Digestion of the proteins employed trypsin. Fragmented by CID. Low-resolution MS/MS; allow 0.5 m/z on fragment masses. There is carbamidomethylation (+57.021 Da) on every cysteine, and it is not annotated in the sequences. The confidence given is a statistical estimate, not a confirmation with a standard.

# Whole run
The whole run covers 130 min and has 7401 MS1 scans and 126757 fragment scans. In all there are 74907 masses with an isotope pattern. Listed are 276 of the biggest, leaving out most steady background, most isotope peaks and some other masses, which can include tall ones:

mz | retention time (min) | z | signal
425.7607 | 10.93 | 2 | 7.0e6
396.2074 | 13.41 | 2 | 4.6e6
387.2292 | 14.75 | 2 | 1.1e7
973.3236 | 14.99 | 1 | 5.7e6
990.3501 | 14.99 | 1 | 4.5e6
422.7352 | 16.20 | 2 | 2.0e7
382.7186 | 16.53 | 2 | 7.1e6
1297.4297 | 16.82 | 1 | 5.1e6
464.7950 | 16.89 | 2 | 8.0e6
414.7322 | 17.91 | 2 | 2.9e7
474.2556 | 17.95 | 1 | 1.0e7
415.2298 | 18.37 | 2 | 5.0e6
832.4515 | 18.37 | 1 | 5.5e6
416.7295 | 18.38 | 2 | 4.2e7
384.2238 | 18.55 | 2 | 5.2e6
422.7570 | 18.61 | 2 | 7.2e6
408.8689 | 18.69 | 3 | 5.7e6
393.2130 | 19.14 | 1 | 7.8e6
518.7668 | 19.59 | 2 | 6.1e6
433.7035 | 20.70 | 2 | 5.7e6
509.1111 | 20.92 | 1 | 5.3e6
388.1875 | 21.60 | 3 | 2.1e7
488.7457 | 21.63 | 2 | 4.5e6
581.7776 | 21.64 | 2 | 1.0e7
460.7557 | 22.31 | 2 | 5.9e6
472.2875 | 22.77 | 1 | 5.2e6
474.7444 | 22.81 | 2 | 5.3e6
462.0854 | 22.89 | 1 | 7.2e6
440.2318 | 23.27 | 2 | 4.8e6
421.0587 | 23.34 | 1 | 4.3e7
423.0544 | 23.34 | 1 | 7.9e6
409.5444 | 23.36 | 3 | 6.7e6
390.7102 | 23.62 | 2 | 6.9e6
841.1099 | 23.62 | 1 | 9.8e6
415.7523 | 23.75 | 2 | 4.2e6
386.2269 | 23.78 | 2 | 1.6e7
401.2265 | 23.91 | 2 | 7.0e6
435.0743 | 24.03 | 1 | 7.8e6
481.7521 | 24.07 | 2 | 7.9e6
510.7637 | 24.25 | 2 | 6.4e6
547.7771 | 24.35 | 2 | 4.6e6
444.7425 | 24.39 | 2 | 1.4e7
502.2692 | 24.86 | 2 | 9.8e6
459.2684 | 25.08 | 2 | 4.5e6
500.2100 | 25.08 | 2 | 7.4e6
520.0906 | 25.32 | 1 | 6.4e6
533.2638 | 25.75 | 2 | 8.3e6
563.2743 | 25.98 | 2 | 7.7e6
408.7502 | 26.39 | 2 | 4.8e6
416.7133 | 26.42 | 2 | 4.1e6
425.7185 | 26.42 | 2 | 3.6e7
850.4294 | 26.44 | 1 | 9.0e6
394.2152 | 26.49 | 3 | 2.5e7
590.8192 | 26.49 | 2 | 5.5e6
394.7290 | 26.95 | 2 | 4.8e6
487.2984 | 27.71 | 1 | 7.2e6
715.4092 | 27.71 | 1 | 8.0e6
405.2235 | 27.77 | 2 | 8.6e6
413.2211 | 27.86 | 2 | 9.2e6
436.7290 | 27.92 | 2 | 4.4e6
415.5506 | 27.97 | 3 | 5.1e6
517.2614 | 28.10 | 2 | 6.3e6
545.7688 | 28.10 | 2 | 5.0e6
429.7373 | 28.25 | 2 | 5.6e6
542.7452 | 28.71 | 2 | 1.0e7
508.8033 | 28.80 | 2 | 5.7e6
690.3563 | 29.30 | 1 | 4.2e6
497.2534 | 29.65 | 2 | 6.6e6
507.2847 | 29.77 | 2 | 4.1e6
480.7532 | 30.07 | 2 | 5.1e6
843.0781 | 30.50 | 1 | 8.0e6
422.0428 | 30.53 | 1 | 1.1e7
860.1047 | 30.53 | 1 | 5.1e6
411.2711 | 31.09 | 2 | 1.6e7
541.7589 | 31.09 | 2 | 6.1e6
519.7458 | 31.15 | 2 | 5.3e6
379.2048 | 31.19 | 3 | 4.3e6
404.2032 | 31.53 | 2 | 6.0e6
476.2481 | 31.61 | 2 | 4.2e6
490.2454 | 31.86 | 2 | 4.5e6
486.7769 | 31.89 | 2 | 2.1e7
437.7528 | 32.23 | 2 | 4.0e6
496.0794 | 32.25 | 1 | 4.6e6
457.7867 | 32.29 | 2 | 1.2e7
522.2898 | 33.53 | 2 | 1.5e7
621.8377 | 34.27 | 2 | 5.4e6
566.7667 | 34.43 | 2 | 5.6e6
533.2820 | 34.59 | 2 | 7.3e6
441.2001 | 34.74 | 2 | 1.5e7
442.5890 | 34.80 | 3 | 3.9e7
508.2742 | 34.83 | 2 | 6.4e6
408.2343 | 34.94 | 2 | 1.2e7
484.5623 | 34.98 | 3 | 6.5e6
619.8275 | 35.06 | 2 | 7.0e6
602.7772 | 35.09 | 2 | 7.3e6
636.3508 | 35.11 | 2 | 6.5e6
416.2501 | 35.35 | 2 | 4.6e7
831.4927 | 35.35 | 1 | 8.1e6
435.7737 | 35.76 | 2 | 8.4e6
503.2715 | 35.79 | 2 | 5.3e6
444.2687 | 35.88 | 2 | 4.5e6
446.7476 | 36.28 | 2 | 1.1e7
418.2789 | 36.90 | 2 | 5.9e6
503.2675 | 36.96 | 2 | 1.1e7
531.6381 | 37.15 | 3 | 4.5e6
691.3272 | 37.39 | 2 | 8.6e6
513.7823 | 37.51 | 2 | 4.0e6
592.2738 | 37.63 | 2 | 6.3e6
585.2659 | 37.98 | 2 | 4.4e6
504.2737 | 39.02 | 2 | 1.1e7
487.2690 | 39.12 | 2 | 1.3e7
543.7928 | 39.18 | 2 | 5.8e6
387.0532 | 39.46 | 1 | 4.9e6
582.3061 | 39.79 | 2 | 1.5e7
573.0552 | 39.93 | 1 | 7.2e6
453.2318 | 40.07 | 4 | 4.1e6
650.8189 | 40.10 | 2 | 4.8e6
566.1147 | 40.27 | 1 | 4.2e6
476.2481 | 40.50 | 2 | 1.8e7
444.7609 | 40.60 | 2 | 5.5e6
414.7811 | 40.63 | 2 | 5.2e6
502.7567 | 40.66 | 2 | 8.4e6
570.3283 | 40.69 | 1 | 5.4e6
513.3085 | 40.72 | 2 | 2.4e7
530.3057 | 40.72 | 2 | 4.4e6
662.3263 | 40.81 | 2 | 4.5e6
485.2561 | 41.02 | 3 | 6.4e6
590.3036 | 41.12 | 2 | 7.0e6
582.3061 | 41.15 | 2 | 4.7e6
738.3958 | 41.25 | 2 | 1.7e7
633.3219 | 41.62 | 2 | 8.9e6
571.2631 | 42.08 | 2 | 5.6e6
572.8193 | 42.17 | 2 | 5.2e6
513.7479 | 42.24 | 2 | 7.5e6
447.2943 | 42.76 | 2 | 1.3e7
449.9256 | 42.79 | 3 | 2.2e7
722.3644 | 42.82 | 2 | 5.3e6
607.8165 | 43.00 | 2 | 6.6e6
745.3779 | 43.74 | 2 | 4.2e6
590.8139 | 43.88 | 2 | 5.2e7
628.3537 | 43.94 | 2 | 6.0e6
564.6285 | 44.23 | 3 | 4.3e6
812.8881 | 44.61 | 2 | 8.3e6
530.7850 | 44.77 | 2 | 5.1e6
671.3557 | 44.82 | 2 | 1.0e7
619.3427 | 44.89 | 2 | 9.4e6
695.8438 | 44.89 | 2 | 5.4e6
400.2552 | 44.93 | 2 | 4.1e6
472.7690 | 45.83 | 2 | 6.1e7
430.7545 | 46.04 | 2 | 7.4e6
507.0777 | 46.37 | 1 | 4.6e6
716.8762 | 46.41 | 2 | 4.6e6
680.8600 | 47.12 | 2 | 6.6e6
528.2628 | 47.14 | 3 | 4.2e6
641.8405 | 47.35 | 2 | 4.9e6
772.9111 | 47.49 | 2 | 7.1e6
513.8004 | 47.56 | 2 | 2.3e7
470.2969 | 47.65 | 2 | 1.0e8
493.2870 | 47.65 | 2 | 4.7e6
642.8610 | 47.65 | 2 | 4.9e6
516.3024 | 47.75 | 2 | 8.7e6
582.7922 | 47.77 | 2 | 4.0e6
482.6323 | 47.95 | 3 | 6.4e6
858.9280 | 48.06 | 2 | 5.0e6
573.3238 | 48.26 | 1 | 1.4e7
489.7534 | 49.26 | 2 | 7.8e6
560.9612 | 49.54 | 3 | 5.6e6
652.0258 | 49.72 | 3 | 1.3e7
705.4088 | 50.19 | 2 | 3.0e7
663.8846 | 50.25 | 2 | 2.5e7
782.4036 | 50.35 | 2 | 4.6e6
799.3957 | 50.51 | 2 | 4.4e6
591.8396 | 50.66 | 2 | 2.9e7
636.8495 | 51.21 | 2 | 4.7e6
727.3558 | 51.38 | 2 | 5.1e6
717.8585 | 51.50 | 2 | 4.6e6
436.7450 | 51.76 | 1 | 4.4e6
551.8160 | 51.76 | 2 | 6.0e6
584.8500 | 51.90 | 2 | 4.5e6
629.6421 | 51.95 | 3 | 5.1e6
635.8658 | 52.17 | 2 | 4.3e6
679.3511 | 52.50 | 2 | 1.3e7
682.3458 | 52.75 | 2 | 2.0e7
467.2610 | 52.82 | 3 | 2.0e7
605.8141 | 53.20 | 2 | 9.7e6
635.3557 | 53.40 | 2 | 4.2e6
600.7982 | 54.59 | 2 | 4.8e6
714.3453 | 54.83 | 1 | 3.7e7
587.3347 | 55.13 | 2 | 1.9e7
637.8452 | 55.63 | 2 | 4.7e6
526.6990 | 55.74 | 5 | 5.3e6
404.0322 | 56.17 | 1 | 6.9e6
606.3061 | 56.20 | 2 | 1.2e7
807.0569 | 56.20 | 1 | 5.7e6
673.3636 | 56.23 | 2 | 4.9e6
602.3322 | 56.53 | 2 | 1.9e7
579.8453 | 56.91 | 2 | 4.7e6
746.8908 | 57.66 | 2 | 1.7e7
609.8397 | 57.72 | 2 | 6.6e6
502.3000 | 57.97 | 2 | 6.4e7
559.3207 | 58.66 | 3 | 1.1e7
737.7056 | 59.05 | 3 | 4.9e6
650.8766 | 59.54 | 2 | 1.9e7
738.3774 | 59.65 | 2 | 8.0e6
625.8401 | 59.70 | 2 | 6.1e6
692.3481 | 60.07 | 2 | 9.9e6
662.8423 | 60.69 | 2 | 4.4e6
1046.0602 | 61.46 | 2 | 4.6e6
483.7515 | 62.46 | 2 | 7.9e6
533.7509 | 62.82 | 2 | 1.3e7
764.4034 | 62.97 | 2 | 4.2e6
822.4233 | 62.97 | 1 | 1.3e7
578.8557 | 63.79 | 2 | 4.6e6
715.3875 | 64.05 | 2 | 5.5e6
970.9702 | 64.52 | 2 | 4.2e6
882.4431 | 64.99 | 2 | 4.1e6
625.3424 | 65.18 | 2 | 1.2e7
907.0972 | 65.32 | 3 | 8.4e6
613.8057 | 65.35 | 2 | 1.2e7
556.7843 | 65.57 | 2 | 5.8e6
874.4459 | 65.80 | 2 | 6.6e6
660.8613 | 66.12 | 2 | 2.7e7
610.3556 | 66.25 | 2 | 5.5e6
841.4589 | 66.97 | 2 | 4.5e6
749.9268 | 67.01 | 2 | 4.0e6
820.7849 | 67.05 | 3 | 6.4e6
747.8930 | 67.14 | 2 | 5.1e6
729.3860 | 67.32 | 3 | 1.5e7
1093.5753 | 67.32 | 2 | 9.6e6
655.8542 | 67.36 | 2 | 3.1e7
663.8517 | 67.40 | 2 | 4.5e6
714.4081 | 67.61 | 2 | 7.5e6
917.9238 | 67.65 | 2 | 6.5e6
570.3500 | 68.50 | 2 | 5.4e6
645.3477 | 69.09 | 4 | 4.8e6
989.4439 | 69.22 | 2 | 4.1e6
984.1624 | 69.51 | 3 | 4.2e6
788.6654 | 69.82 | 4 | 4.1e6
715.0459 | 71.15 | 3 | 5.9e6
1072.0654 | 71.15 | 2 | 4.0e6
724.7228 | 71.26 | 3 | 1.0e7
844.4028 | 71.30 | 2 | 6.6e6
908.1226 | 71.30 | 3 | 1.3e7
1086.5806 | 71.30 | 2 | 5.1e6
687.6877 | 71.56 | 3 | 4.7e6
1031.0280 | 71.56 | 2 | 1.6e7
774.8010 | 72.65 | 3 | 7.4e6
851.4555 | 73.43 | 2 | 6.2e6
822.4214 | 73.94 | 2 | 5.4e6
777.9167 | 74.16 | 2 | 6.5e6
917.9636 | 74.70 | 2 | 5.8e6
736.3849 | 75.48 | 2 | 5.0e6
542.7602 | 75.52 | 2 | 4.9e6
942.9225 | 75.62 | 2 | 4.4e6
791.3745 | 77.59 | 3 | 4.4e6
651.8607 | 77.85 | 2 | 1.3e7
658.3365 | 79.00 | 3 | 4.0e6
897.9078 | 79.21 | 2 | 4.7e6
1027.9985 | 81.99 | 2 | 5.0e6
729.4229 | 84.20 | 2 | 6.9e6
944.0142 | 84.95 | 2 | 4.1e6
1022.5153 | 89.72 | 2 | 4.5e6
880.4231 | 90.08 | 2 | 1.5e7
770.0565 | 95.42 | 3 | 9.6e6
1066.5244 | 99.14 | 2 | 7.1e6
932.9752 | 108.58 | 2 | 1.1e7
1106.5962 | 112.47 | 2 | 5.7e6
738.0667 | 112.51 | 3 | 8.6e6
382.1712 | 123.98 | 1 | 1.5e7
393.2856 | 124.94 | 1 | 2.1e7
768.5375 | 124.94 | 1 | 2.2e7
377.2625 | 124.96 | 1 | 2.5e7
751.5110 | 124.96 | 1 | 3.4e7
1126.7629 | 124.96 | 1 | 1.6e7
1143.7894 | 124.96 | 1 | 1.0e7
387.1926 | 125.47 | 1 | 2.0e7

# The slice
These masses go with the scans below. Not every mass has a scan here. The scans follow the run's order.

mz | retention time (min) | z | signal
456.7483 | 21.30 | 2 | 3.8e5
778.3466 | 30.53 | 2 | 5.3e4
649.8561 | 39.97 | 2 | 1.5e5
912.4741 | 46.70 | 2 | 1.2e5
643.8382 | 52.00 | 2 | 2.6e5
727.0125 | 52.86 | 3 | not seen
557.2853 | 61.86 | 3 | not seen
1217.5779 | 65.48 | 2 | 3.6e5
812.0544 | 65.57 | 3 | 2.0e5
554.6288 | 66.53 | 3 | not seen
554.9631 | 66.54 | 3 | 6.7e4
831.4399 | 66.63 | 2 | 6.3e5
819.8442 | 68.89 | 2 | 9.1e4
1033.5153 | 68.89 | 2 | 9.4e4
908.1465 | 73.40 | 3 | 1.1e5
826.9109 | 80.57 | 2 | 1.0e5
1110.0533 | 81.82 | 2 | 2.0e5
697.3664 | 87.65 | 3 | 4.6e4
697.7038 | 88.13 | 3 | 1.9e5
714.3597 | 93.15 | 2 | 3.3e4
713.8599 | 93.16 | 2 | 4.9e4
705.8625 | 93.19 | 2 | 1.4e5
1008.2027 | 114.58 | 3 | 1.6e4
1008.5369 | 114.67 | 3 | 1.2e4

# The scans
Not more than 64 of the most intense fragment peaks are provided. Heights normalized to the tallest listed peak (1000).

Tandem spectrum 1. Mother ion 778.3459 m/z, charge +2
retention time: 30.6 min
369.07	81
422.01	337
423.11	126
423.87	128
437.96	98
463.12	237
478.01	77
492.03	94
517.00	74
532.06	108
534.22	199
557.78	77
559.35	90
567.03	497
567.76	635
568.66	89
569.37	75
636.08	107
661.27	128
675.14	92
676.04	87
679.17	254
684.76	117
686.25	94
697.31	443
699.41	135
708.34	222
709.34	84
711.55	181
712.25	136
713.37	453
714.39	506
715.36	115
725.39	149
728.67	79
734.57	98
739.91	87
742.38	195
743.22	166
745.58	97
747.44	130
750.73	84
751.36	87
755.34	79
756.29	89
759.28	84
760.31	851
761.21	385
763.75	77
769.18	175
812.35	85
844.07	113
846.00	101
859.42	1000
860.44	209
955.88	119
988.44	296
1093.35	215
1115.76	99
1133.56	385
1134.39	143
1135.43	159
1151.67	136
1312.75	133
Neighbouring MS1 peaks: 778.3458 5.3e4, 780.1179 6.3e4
Peaks accounted for: 463.12 = y4, 534.22 = y5 +A, 859.42 = y8 +PEV, 988.44 = y9 +E, 1151.67 = y10 +Y, 697.31 = b6, 1093.35 = b10, 517.00 = y5-NH3, 679.17 = b6-H2O, 769.18 = parent-H2O++, 860.44 = y8 isotope
Peptide: STSEYEPEVASSNR
Conf.: 0.99
Competing matches: none

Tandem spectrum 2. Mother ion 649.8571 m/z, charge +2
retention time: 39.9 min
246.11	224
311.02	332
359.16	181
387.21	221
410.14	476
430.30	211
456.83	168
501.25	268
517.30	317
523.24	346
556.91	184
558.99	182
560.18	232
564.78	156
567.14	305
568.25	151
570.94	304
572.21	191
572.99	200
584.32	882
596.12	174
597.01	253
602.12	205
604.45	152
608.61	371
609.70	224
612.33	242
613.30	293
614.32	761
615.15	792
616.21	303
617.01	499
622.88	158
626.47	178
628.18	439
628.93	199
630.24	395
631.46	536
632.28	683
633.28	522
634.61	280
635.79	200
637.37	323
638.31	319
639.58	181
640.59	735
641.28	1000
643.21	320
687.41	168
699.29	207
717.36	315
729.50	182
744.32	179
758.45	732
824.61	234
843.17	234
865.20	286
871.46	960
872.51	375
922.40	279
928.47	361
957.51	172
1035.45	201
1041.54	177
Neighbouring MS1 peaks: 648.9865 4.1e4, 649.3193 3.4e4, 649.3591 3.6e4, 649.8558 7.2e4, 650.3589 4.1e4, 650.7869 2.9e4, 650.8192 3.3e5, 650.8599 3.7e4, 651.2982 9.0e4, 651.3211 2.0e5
Peaks accounted for: 246.11 = y2 +AR, 359.16 = y3 +I, 430.30 = y4 +A, 501.25 = y5 +A, 630.24 = y6 +E, 758.45 = y7 +Q, 871.46 = y8 +I, 1041.54 = y10 +AV, 612.33 = y6-H2O, 613.30 = y6-NH3, 311.02 = b3-H2O, 410.14 = b4-H2O, 523.24 = b5-H2O, 922.40 = b9-H2O, 1035.45 = b10-H2O, 640.59 = parent-H2O++, 872.51 = y8 isotope
Peptide: EQAVIQEAAIAR
Conf.: 0.99
Competing matches: none

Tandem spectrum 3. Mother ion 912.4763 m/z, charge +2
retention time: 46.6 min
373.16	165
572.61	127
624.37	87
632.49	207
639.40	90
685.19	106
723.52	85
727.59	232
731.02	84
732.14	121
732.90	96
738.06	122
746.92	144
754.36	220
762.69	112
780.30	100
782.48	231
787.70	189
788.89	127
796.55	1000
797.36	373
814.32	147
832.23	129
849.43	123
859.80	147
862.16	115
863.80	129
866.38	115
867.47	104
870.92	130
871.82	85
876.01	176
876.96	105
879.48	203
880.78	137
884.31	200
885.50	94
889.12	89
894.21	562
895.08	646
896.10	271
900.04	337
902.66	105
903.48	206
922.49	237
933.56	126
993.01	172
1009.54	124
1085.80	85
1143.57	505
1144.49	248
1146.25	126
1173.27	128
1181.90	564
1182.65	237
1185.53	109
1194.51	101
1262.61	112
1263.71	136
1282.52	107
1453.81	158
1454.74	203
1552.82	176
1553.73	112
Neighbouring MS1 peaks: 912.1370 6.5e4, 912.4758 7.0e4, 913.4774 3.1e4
Peaks accounted for: 754.36 = y8, 922.49 = y10 +PA, 1009.54 = y11 +S, 902.66 = b9, 1552.82 = b17, 639.40 = y7-H2O, 903.48 = parent-H2O++, 1553.73 = b17 isotope
Peptide: VVLLESSSSPAPAGAADPR
Conf.: 0.60
Competing matches: none

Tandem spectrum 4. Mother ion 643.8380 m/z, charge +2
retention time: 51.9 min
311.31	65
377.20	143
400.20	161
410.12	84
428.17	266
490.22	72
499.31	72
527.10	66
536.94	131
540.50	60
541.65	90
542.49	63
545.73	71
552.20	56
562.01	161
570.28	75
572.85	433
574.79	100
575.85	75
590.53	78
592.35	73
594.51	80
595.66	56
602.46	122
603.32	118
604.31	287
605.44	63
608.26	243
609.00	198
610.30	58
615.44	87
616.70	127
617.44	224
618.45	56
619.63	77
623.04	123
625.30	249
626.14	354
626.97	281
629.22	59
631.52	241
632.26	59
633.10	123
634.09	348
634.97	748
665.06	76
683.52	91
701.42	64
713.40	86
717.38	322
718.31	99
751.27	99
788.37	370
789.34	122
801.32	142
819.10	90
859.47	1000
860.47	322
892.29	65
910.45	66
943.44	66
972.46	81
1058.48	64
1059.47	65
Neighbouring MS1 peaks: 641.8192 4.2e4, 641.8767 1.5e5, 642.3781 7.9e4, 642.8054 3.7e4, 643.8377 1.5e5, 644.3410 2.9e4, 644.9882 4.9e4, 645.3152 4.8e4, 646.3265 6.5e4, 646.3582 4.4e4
Peaks accounted for: 377.20 = y3 +SDR, 490.22 = y4 +L, 604.31 = y5 +N, 717.38 = y6 +L, 788.37 = y7 +A, 859.47 = y8 +A, 972.46 = y9 +I, 572.85 = y11++ +N(deam)G, 608.26 = y12++ +A, 428.17 = b5, 499.31 = b6 +A, 570.28 = b7 +A, 910.45 = b10 +LNL, 410.12 = b5-H2O, 552.20 = b7-H2O, 400.20 = a5, 634.97 = parent-H2O++, 605.44 = y5 isotope, 718.31 = y6 isotope, 789.34 = y7 isotope, 860.47 = y8 isotope
Peptide: AAN(deam)GIAALNLSDR
Conf.: 0.95
Competing matches: none

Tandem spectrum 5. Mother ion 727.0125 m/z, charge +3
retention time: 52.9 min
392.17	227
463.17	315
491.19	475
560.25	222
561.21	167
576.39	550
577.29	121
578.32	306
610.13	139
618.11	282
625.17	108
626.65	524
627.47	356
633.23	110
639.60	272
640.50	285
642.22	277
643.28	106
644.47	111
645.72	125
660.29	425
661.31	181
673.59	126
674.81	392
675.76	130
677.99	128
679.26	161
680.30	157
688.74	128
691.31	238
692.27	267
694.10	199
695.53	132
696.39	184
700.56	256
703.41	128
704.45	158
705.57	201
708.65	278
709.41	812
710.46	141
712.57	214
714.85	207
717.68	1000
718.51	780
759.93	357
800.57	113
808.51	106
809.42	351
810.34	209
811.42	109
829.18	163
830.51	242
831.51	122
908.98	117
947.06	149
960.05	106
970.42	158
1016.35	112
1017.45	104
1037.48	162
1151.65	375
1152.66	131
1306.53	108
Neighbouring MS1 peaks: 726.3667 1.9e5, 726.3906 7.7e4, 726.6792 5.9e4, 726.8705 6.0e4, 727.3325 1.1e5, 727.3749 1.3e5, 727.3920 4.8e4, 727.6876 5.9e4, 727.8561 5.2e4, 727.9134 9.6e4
Peaks accounted for: 660.29 = y6, 830.51 = y8 +GL, 908.98 = y19++, 674.81 = b14++, 703.41 = b15++ +G, 759.93 = b16++ +L, 809.42 = b17++ +V, 960.05 = b20++ +DAD, 800.57 = b17-H2O++, 639.60 = b13++ or y20+++, 661.31 = y6 isotope, 831.51 = y8 isotope
Peptide: FDVGGKEDGAGEDAGLVDADIK at M+1
Conf.: 0.90
Competing matches: none

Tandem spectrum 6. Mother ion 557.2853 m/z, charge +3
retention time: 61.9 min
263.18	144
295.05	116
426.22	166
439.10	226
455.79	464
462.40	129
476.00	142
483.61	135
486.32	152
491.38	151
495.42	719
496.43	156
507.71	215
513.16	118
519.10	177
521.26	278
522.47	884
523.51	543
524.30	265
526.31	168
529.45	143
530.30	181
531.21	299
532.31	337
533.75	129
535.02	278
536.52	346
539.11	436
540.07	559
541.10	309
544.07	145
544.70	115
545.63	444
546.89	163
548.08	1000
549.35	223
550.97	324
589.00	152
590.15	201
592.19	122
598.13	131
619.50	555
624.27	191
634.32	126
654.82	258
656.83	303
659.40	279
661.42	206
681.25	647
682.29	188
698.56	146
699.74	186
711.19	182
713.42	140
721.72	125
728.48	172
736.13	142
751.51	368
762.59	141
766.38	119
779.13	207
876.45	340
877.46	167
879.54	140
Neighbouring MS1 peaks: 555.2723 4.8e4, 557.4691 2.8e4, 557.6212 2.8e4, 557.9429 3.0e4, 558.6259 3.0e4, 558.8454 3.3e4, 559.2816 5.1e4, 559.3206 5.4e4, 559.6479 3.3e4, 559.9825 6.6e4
Peaks accounted for: 624.27 = y5, 681.25 = y6 +G, 462.40 = y8++ +EL, 519.10 = y9++ +L, 634.32 = b6, 876.45 = b8 +LE, 698.56 = b13++, 495.42 = b9++ or y4, 762.59 = b14++ or y14-H2O++, 682.29 = y6 isotope, 877.46 = b8 isotope
Peptide: QVSTAFLELGEGYQK
Conf.: 0.98
Competing matches: none

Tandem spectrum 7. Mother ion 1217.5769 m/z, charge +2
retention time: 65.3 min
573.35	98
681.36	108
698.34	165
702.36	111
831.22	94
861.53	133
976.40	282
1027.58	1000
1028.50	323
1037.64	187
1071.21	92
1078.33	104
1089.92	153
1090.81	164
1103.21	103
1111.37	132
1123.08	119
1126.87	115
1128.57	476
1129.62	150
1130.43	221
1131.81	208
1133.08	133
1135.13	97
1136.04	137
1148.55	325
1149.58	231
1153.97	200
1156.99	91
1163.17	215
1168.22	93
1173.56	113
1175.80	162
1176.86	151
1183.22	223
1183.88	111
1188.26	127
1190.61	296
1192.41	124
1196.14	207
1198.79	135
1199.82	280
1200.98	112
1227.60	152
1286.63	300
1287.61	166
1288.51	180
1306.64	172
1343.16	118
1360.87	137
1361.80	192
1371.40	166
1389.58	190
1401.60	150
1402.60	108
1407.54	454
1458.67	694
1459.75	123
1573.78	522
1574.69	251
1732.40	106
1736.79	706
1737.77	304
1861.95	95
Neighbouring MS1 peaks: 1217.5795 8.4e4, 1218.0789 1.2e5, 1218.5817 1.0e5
Peaks accounted for: 573.35 = y5, 702.36 = y6 +E, 1027.58 = y9 +PVE, 1128.57 = y10 +T, 1286.63 = y12 +AS, 1401.60 = y13 +D, 1458.67 = y14 +G, 1573.78 = y15 +D, 1736.79 = y16 +Y, 698.34 = b6, 861.53 = b7 +Y, 976.40 = b8 +D, 1148.55 = b10 +GD, 1306.64 = b12 +AS, 1407.54 = b13 +T, 1861.95 = b17, 681.36 = b6-NH3, 1130.43 = b10-H2O, 1288.51 = b12-H2O, 1389.58 = b13-H2O, 1028.50 = y9 isotope, 1129.62 = y10 isotope, 1149.58 = b10 isotope, 1287.61 = y12 isotope, 1402.60 = y13 isotope, 1459.75 = y14 isotope, 1574.69 = y15 isotope, 1737.77 = y16 isotope
Peptide: LDQLDIYDGDASTPVEETVEPK
Conf.: 0.98
Competing matches: none

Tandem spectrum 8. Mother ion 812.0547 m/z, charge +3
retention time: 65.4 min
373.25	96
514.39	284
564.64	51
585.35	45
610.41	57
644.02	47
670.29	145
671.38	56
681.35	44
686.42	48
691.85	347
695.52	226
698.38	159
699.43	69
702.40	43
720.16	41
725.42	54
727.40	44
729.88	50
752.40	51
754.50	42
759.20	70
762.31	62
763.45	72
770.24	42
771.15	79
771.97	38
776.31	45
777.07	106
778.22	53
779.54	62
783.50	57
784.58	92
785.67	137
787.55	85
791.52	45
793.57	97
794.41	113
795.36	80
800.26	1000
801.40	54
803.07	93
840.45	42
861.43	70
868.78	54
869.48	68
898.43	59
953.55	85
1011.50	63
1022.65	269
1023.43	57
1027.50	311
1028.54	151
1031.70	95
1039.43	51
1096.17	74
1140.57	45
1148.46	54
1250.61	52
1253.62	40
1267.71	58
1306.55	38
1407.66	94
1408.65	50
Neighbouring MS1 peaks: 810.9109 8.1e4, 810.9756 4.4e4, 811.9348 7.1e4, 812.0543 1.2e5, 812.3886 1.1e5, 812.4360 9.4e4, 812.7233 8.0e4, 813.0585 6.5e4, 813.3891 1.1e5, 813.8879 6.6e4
The same neutral mass as scan 7, at another charge and at about the same time. Shared peaks include that scan's b6, b7, b10, b12, b13, y6 and y9.
Peaks accounted for: 373.25 = y3 +EPK, 702.40 = y6 +ETV, 1027.50 = y9 +PVE, 514.39 = y9++, 644.02 = y12++ +AST, 729.88 = y14++ +GD, 787.55 = y15++ +D, 1039.43 = y19++, 585.35 = b5, 698.38 = b6 +I, 861.43 = b7 +Y, 1148.46 = b10 +DGD, 610.41 = b11++ +A, 1306.55 = b12 +S, 1407.66 = b13 +T, 1031.70 = b19++, 1096.17 = b20++ +E, 681.35 = b6-NH3, 695.52 = b13-H2O++, 793.57 = b15-H2O++, 1022.65 = b19-H2O++, 699.43 = b6 isotope, 1028.54 = y9 isotope, 1408.65 = b13 isotope
Peptide: LDQLDIYDGDASTPVEETVEPK
Conf.: 0.90
Competing matches: none

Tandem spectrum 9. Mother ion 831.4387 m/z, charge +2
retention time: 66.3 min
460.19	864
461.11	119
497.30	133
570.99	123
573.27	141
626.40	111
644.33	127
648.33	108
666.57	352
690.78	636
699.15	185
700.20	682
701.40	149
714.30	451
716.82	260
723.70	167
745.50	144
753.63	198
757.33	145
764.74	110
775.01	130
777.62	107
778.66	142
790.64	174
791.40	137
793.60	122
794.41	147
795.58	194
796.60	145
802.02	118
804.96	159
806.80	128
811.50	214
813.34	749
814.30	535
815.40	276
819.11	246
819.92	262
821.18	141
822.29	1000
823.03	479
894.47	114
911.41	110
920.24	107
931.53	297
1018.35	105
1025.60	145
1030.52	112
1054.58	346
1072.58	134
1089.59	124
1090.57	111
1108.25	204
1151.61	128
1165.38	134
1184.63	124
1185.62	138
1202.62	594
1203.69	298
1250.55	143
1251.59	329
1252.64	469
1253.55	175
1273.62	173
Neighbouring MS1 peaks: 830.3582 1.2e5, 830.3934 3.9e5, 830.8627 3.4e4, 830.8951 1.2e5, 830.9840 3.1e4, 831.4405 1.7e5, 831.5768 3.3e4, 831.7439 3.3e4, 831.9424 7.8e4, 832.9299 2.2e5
Peaks accounted for: 460.19 = y4, 573.27 = y5 +L, 644.33 = y6 +A, 745.50 = y7 +T, 931.53 = y9 +VS, 1030.52 = y10 +V, 1273.62 = y12 +DQ, 1018.35 = b9, 1089.59 = b10 +A, 1202.62 = b11 +L, 714.30 = b6-NH3, 1072.58 = b10-NH3, 1184.63 = b11-H2O, 1185.62 = b11-NH3, 822.29 = parent-H2O++, 461.11 = y4 isotope, 1203.69 = b11 isotope
Peptide: QFIDQVVSTALPESK
Conf.: 0.99
Competing matches: none

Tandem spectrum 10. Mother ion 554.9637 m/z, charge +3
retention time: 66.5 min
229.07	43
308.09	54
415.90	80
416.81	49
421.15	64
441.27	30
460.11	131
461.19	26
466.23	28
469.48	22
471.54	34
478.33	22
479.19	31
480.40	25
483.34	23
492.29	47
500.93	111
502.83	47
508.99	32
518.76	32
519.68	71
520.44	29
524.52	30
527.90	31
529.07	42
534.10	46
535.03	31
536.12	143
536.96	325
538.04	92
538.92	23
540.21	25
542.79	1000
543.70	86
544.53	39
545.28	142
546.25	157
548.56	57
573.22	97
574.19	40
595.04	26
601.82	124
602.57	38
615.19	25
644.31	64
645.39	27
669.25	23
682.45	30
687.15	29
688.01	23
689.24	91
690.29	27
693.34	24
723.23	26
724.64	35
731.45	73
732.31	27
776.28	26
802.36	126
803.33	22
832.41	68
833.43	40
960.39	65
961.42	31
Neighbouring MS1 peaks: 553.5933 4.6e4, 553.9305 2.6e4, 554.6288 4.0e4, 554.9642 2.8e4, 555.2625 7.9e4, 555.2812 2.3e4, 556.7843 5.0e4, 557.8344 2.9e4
Peaks accounted for: 460.11 = y4, 573.22 = y5 +L, 644.31 = y6 +A, 832.41 = y8 +ST, 466.23 = y9++ +V, 731.45 = b6, 545.28 = b10++, 601.82 = b11++ +L, 500.93 = b9-H2O++, 536.12 = b10-H2O++, 461.19 = y4 isotope, 574.19 = y5 isotope, 645.39 = y6 isotope, 732.31 = b6 isotope, 833.43 = y8 isotope
Peptide: QFIDQVVSTALPESK at M+1
Conf.: 0.80
Competing matches: none

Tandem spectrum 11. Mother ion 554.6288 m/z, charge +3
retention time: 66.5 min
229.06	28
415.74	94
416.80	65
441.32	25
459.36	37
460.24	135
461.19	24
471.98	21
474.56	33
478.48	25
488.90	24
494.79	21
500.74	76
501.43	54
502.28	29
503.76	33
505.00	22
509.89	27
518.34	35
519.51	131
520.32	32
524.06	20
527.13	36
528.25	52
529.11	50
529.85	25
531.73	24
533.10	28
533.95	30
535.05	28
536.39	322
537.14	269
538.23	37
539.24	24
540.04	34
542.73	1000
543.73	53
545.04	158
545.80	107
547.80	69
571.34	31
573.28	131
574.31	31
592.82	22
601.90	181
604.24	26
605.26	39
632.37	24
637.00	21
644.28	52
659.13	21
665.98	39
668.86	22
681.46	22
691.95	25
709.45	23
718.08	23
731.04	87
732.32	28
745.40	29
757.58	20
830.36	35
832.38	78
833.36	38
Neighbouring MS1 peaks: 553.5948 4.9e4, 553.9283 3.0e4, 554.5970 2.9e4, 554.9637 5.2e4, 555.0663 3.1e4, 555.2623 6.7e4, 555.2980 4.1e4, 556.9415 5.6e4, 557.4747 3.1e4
The same neutral mass as scan 9, at another charge and at about the same time. The peaks in common include that scan's y4, y5, y6 and y7.
Peaks accounted for: 460.24 = y4, 573.28 = y5 +L, 644.28 = y6 +A, 745.40 = y7 +T, 832.38 = y8 +S, 830.36 = b7, 415.74 = b7++, 545.04 = b10++ +STA, 601.90 = b11++ +L, 536.39 = b10-H2O++, 461.19 = y4 isotope, 574.31 = y5 isotope, 833.36 = y8 isotope
Peptide: QFIDQVVSTALPESK
Conf.: 0.90
Competing matches: none

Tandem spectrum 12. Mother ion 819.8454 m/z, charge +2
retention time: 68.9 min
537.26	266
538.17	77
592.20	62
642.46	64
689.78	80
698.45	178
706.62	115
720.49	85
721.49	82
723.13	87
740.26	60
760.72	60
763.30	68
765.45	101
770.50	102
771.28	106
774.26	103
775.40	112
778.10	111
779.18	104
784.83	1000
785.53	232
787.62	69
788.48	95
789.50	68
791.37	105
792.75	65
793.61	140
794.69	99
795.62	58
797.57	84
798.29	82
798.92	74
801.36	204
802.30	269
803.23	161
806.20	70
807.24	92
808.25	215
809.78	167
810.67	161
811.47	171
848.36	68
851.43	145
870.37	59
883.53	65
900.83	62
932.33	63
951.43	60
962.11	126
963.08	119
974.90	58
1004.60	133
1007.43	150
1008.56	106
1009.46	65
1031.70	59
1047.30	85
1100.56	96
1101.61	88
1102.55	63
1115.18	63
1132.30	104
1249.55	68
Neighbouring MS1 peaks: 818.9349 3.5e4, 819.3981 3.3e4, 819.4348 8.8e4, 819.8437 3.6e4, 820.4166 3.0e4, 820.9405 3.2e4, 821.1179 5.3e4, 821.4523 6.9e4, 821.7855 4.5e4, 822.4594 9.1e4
Peaks accounted for: 592.20 = y5, 723.13 = y6 +M, 870.37 = y7 +F, 1132.30 = y9 +FD, 1047.30 = b8, 1249.55 = b10 +AM, 1100.56 = b9-H2O
Peptide: FTEEFDFMAMNEK
Conf.: 0.90
Competing matches: none

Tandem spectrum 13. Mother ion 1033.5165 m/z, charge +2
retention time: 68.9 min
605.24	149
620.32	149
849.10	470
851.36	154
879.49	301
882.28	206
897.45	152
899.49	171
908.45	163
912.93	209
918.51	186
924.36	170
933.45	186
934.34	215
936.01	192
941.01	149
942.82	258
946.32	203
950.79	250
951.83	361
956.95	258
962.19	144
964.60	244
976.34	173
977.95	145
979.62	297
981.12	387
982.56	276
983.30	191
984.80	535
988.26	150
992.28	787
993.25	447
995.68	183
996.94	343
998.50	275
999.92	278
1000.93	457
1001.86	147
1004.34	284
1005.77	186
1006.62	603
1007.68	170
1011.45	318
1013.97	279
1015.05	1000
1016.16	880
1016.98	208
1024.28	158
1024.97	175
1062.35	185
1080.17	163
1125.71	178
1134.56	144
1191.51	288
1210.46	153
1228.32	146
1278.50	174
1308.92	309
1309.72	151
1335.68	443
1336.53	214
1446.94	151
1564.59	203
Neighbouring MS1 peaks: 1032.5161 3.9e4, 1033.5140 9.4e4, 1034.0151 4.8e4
Peaks accounted for: 620.32 = y5, 933.45 = y8 +VDV, 1134.56 = y10 +SN, 1191.51 = y11 +G, 1278.50 = y12 +S, 1335.68 = y13 +G, 912.93 = y17++, 1336.53 = y13 isotope
Peptide: AGIFNDLGSGSNVDVCVITK
Conf.: 0.90
Competing matches: none

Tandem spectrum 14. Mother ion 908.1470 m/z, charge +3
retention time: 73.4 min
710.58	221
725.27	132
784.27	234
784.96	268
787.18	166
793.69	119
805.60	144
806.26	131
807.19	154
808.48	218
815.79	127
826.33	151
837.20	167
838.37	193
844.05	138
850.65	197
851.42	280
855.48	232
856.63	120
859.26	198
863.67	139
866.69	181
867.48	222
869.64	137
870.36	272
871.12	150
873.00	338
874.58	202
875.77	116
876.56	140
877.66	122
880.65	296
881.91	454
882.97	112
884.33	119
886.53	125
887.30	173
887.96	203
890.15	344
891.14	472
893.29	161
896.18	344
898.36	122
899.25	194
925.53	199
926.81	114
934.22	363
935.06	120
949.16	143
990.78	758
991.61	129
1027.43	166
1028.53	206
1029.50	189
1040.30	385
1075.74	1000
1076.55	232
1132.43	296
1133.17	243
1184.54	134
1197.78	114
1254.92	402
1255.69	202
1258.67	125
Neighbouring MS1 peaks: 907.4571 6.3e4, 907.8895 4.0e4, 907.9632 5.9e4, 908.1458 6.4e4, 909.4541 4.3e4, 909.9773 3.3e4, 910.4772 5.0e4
Peaks accounted for: 806.26 = y15++, 934.22 = y17++ +QQ, 990.78 = y18++ +L, 1040.30 = y19++ +V, 1075.74 = y20++ +A, 1132.43 = y21++ +I, 1197.78 = y22++ +M, 1254.92 = y23++ +N, 855.48 = b8, 949.16 = b18++, 856.63 = b8 isotope
Peptide: NVNMIAVLQQGQVIETGTHDELLAK at M+1
Conf.: 0.90
Competing matches: none

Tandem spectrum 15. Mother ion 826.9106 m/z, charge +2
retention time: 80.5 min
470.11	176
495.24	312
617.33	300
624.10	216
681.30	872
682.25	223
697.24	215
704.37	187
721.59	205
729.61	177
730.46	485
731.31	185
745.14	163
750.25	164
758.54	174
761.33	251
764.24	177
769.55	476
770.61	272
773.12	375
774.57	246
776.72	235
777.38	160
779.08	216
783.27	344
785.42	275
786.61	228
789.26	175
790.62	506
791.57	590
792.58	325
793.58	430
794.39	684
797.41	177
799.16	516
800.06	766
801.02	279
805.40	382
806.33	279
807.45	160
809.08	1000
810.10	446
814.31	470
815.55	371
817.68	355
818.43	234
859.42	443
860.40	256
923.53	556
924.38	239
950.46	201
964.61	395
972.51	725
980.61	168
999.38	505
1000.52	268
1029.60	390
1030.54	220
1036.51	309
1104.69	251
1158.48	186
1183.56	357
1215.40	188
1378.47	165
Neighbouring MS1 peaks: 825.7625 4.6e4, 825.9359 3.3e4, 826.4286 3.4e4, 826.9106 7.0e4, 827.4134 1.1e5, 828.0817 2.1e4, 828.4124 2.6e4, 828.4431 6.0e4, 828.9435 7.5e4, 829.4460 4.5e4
Compared with scan 6, the neutral mass is about 17.03 Da lighter. Shared peaks include that scan's y6. Moved by the same mass: scan 6's b6 to 617.33, b8 to 859.42.
Peaks accounted for: 495.24 = y4, 681.30 = y6 +GE, 794.39 = y7 +L, 923.53 = y8 +E, 1036.51 = y9 +L, 1183.56 = y10 +F, 470.11 = b5, 617.33 = b6 +F, 730.46 = b7 +L, 859.42 = b8 +E, 972.51 = b9 +L, 1029.60 = b10 +G, 1158.48 = b11 +E, 777.38 = y7-NH3, 817.68 = parent-H2O++, 682.25 = y6 isotope, 731.31 = b7 isotope, 860.40 = b8 isotope, 924.38 = y8 isotope, 1030.54 = b10 isotope
Peptide: (pyro)-QVSTAFLELGEGYQK
Conf.: 0.99
Competing matches: none

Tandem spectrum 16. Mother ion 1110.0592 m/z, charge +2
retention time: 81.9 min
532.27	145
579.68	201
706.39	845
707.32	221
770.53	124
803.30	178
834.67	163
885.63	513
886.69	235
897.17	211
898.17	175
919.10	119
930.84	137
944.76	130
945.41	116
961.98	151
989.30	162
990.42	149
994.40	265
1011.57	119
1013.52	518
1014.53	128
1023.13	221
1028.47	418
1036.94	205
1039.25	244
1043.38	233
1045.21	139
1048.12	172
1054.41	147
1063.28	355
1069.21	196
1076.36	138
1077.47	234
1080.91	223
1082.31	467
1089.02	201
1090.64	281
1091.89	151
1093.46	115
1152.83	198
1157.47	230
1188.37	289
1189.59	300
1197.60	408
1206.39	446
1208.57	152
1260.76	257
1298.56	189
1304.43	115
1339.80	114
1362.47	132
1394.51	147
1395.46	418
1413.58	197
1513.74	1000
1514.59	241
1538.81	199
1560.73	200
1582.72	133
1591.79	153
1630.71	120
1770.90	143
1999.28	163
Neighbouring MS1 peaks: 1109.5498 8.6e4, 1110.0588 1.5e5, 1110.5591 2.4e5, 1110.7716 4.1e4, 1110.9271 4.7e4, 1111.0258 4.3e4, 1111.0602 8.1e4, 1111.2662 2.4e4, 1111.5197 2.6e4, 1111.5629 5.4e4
Peaks accounted for: 706.39 = y6, 1013.52 = y9 +PPI, 1197.60 = y11 +PS, 1298.56 = y12 +T, 1413.58 = y13 +D, 1560.73 = y14 +F, 945.41 = y17++ +LES, 1206.39 = b11, 1513.74 = b14 +PPI, 1630.71 = y15-NH3, 994.40 = a9, 1582.72 = a15, 707.32 = y6 isotope, 1014.53 = y9 isotope, 1514.59 = b14 isotope
Peptide: SEILESFDTPSPPIPSFDLK
Conf.: 0.90
Competing matches: none

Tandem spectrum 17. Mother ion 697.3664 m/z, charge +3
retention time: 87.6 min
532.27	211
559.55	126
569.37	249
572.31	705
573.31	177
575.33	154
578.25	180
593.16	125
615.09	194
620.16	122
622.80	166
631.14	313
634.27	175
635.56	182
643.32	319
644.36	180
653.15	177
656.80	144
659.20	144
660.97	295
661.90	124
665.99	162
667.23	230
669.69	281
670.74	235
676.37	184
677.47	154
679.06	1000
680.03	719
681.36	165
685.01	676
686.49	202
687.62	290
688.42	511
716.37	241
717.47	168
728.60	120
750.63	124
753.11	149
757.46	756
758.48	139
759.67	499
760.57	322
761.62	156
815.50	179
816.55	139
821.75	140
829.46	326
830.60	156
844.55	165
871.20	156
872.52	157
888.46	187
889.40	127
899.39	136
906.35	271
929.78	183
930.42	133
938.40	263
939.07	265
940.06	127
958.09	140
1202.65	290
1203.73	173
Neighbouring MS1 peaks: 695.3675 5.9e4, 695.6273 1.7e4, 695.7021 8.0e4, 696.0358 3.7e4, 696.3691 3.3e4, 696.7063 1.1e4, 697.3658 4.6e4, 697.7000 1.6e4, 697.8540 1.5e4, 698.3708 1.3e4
Peaks accounted for: 572.31 = y6, 643.32 = y7 +A, 757.46 = y8 +N, 888.46 = y9 +M, 631.14 = y12++ +EDE, 938.40 = y17++, 569.37 = b5, 716.37 = b6 +F, 829.46 = b7 +L, 1202.65 = b10 +EDE, 667.23 = b11++ +M, 759.67 = b13++ +NA, 872.52 = b16++ +PAG, 573.31 = y6 isotope, 758.48 = y8 isotope, 830.60 = b7 isotope, 889.40 = y9 isotope, 1203.73 = b10 isotope
Peptide: TILQIFLEDEMNAPAGSLK
Conf.: 0.99
Competing matches: none

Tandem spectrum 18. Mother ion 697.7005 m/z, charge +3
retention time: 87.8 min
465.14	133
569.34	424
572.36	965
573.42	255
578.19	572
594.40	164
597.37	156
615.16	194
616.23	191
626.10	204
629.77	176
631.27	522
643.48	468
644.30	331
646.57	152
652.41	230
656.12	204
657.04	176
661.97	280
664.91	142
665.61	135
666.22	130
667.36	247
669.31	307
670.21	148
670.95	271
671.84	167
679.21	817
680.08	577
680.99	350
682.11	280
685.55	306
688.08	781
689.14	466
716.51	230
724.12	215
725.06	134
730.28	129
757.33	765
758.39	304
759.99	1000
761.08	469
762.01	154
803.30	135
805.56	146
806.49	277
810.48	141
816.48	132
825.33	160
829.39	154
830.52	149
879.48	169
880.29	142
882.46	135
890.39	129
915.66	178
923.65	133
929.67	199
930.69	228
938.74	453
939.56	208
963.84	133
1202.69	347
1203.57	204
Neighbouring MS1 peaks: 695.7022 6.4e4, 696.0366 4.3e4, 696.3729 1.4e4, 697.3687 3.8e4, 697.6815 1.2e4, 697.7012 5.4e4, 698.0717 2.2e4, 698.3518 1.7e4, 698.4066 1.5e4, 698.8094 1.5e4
Peaks accounted for: 572.36 = y6, 643.48 = y7 +A, 757.33 = y8 +N, 631.27 = y12++, 688.08 = y13++ +L, 938.74 = y17++, 569.34 = b5, 716.51 = b6 +F, 1202.69 = b10, 667.36 = b11++ +M, 759.99 = b13++ +NA, 573.42 = y6 isotope, 758.39 = y8 isotope, 1203.57 = b10 isotope
Peptide: TILQIFLEDEMNAPAGSLK at M+1
Conf.: 0.90
Competing matches: none

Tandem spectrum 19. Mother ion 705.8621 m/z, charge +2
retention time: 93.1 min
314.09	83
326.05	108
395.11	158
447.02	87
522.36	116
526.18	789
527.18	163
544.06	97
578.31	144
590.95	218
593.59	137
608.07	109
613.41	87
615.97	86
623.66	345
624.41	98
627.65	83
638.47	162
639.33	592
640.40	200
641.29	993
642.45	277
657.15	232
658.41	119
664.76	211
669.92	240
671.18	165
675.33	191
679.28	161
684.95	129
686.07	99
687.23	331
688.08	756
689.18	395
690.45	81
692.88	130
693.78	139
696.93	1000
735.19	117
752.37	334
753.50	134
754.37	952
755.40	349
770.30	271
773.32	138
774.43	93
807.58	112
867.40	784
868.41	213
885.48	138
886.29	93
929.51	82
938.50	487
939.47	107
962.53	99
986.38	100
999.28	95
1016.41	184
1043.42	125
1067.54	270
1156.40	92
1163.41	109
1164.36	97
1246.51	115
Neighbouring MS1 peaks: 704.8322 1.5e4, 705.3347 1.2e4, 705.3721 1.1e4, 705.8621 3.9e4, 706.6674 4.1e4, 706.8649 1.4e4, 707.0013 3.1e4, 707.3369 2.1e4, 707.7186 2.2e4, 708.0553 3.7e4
Peaks accounted for: 395.11 = y3 +FTK, 526.18 = y4 +M, 641.29 = y5 +D, 754.37 = y6 +L, 867.40 = y7 +L, 938.50 = y8 +A, 1067.54 = y9 +E, 590.95 = y10++ +L, 544.06 = b5, 657.15 = b6 +L, 770.30 = b7 +L, 885.48 = b8 +D, 1016.41 = b9 +M, 1163.41 = b10 +F, 326.05 = b3-H2O, 639.33 = b6-H2O, 752.37 = b7-H2O, 1246.51 = b11-H2O, 696.93 = parent-H2O++, 527.18 = y4 isotope, 640.40 = b6-H2O isotope, 642.45 = y5 isotope, 753.50 = b7-H2O isotope, 755.40 = y6 isotope, 868.41 = y7 isotope, 886.29 = b8 isotope, 939.47 = y8 isotope, 1164.36 = b10 isotope
Peptide: ETLEALLDMFTK
Conf.: 0.99
Competing matches: none

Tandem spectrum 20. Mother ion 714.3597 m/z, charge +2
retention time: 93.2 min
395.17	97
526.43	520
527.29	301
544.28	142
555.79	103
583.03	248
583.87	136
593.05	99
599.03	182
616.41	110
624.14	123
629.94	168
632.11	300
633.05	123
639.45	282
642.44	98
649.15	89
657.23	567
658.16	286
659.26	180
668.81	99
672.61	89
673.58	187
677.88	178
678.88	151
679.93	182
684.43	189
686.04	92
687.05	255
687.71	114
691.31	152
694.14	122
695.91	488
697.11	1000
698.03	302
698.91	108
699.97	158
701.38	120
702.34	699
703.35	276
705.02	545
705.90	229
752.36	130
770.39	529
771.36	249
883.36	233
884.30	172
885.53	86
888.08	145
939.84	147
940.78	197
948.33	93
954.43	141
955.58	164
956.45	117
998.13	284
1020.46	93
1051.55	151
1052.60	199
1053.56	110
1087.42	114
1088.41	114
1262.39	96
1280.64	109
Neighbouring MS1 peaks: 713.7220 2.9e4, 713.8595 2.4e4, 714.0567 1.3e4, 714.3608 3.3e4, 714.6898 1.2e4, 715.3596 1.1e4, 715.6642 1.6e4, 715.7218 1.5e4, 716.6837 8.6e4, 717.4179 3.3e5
Peaks accounted for: 395.17 = y3 +FTK, 657.23 = y5 +DM(ox), 883.36 = y7 +LL, 954.43 = y8 +A, 544.28 = b5, 752.36 = b7-H2O or y6-H2O, 770.39 = y6 or b7, 1280.64 = b11 or y11-NH3, 705.02 = parent-H2O++, 658.16 = y5 isotope
Peptide: ETLEALLDM(ox)FTK at M+1
Conf.: 0.99
Competing matches: none

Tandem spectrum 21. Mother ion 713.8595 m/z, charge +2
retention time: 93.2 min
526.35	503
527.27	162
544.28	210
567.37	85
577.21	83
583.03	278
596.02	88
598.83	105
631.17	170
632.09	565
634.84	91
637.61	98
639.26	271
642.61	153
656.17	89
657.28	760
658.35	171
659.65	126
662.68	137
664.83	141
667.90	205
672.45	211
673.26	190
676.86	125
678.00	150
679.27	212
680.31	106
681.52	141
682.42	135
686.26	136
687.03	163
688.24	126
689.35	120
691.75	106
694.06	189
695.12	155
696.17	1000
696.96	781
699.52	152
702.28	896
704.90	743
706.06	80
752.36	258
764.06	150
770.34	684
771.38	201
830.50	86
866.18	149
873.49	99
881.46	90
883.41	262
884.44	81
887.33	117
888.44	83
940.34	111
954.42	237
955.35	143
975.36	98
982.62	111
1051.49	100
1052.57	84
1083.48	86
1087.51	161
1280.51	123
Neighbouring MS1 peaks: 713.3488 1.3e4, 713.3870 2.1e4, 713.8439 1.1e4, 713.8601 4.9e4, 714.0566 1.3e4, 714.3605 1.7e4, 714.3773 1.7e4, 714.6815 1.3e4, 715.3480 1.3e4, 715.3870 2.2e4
Compared with scan 19, the neutral mass is about 15.99 Da heavier. The peaks in common include scan 19's b5. Shifted by that mass, divided by the ion's charge: scan 19's y6 to 770.34, y7 to 883.41, y8 to 954.42, y9 to 1083.48, y10++ to 598.83.
Peaks accounted for: 770.34 = y6, 883.41 = y7 +L, 954.42 = y8 +A, 1083.48 = y9 +E, 598.83 = y10++ +L, 544.28 = b5, 1280.51 = b11, 526.35 = b5-H2O, 639.26 = b6-H2O or y5-H2O, 657.28 = y5 or b6, 752.36 = b7-H2O or y6-H2O, 704.90 = parent-H2O++, 527.27 = b5-H2O isotope, 771.38 = y6 isotope, 884.44 = y7 isotope, 955.35 = y8 isotope
Peptide: ETLEALLDM(ox)FTK
Conf.: 0.99
Competing matches: none

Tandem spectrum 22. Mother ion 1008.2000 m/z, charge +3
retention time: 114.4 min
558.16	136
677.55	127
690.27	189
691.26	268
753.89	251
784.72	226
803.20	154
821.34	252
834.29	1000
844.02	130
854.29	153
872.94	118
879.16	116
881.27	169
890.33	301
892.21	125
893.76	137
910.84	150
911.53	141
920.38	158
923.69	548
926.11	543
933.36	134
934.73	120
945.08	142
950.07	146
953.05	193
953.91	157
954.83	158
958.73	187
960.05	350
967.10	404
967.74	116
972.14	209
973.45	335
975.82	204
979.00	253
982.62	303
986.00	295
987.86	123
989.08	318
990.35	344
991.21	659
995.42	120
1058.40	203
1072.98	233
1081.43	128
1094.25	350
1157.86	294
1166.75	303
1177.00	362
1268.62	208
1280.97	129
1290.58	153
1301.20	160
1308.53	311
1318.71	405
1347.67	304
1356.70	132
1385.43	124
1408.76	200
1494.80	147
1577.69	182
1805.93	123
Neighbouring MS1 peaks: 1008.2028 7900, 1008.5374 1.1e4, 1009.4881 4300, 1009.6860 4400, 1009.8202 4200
Peaks accounted for: 690.27 = y6, 803.20 = y7 +I, 1058.40 = y10 +GPT, 1081.43 = b9, 1308.53 = b12 +AGV, 1577.69 = b15 +VAV, 854.29 = b16++ +E, 1805.93 = b17 +V, 982.62 = b19++ +TG, 1166.75 = b23++, 1347.67 = b26++ +DFV, 1290.58 = b12-H2O, 945.08 = b18-H2O++, 973.45 = b19-H2O++, 1157.86 = b23-H2O++
Peptide: ITYADLYQLAGVVAVEVTGGPTIDFVPGR at M+1
Conf.: 0.60
Competing matches: none

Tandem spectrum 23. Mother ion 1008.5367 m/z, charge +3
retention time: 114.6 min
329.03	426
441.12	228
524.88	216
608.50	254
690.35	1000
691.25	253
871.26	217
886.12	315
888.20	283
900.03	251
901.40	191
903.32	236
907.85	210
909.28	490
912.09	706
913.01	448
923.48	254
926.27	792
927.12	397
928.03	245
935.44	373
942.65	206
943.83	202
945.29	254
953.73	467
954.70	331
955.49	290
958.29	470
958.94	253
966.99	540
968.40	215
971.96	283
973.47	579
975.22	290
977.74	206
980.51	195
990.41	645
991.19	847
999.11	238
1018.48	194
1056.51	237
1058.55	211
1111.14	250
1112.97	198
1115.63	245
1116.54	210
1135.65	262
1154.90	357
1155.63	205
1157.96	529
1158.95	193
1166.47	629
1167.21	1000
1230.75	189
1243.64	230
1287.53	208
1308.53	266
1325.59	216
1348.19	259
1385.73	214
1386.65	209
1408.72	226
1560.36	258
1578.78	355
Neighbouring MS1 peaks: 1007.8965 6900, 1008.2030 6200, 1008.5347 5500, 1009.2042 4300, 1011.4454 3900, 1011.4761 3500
Peaks accounted for: 329.03 = y3 +PGR, 690.35 = y6 +DFV, 1058.55 = y10, 1115.63 = y11 +G, 935.44 = y19++, 1287.53 = y25++, 968.40 = b8, 1308.53 = b12, 903.32 = b17++, 953.73 = b18++ +T, 1166.47 = b23++, 1135.65 = b10-NH3, 945.29 = b18-H2O++, 973.47 = b19-H2O++, 1157.96 = b23-H2O++, 691.25 = y6 isotope, 1116.54 = y11 isotope
Peptide: ITYADLYQLAGVVAVEVTGGPTIDFVPGR at M+2
Conf.: 0.90
Competing matches: none

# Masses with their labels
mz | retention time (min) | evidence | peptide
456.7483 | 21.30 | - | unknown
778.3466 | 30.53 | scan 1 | STSEYEPEVASSNR
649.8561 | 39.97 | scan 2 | EQAVIQEAAIAR
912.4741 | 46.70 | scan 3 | VVLLESSSSPAPAGAADPR (uncertain)
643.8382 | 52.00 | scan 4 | AAN(deam)GIAALNLSDR
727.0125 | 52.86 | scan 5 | FDVGGKEDGAGEDAGLVDADIK at M+1
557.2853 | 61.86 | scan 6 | QVSTAFLELGEGYQK
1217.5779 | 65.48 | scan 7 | LDQLDIYDGDASTPVEETVEPK
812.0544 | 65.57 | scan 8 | LDQLDIYDGDASTPVEETVEPK
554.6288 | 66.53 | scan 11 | QFIDQVVSTALPESK
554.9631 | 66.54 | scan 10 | QFIDQVVSTALPESK at M+1 (uncertain)
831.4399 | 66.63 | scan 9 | QFIDQVVSTALPESK
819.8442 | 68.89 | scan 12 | FTEEFDFMAMNEK
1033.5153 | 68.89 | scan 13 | AGIFNDLGSGSNVDVCVITK
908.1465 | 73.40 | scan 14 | NVNMIAVLQQGQVIETGTHDELLAK at M+1
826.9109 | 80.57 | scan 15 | (pyro)-QVSTAFLELGEGYQK
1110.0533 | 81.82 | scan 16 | SEILESFDTPSPPIPSFDLK
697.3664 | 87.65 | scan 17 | TILQIFLEDEMNAPAGSLK
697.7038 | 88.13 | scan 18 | TILQIFLEDEMNAPAGSLK at M+1
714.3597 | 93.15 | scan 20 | ETLEALLDM(ox)FTK at M+1
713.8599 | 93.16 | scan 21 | ETLEALLDM(ox)FTK
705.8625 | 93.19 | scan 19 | ETLEALLDMFTK
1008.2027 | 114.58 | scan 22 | ITYADLYQLAGVVAVEVTGGPTIDFVPGR at M+1 (uncertain)
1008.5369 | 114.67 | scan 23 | ITYADLYQLAGVVAVEVTGGPTIDFVPGR at M+2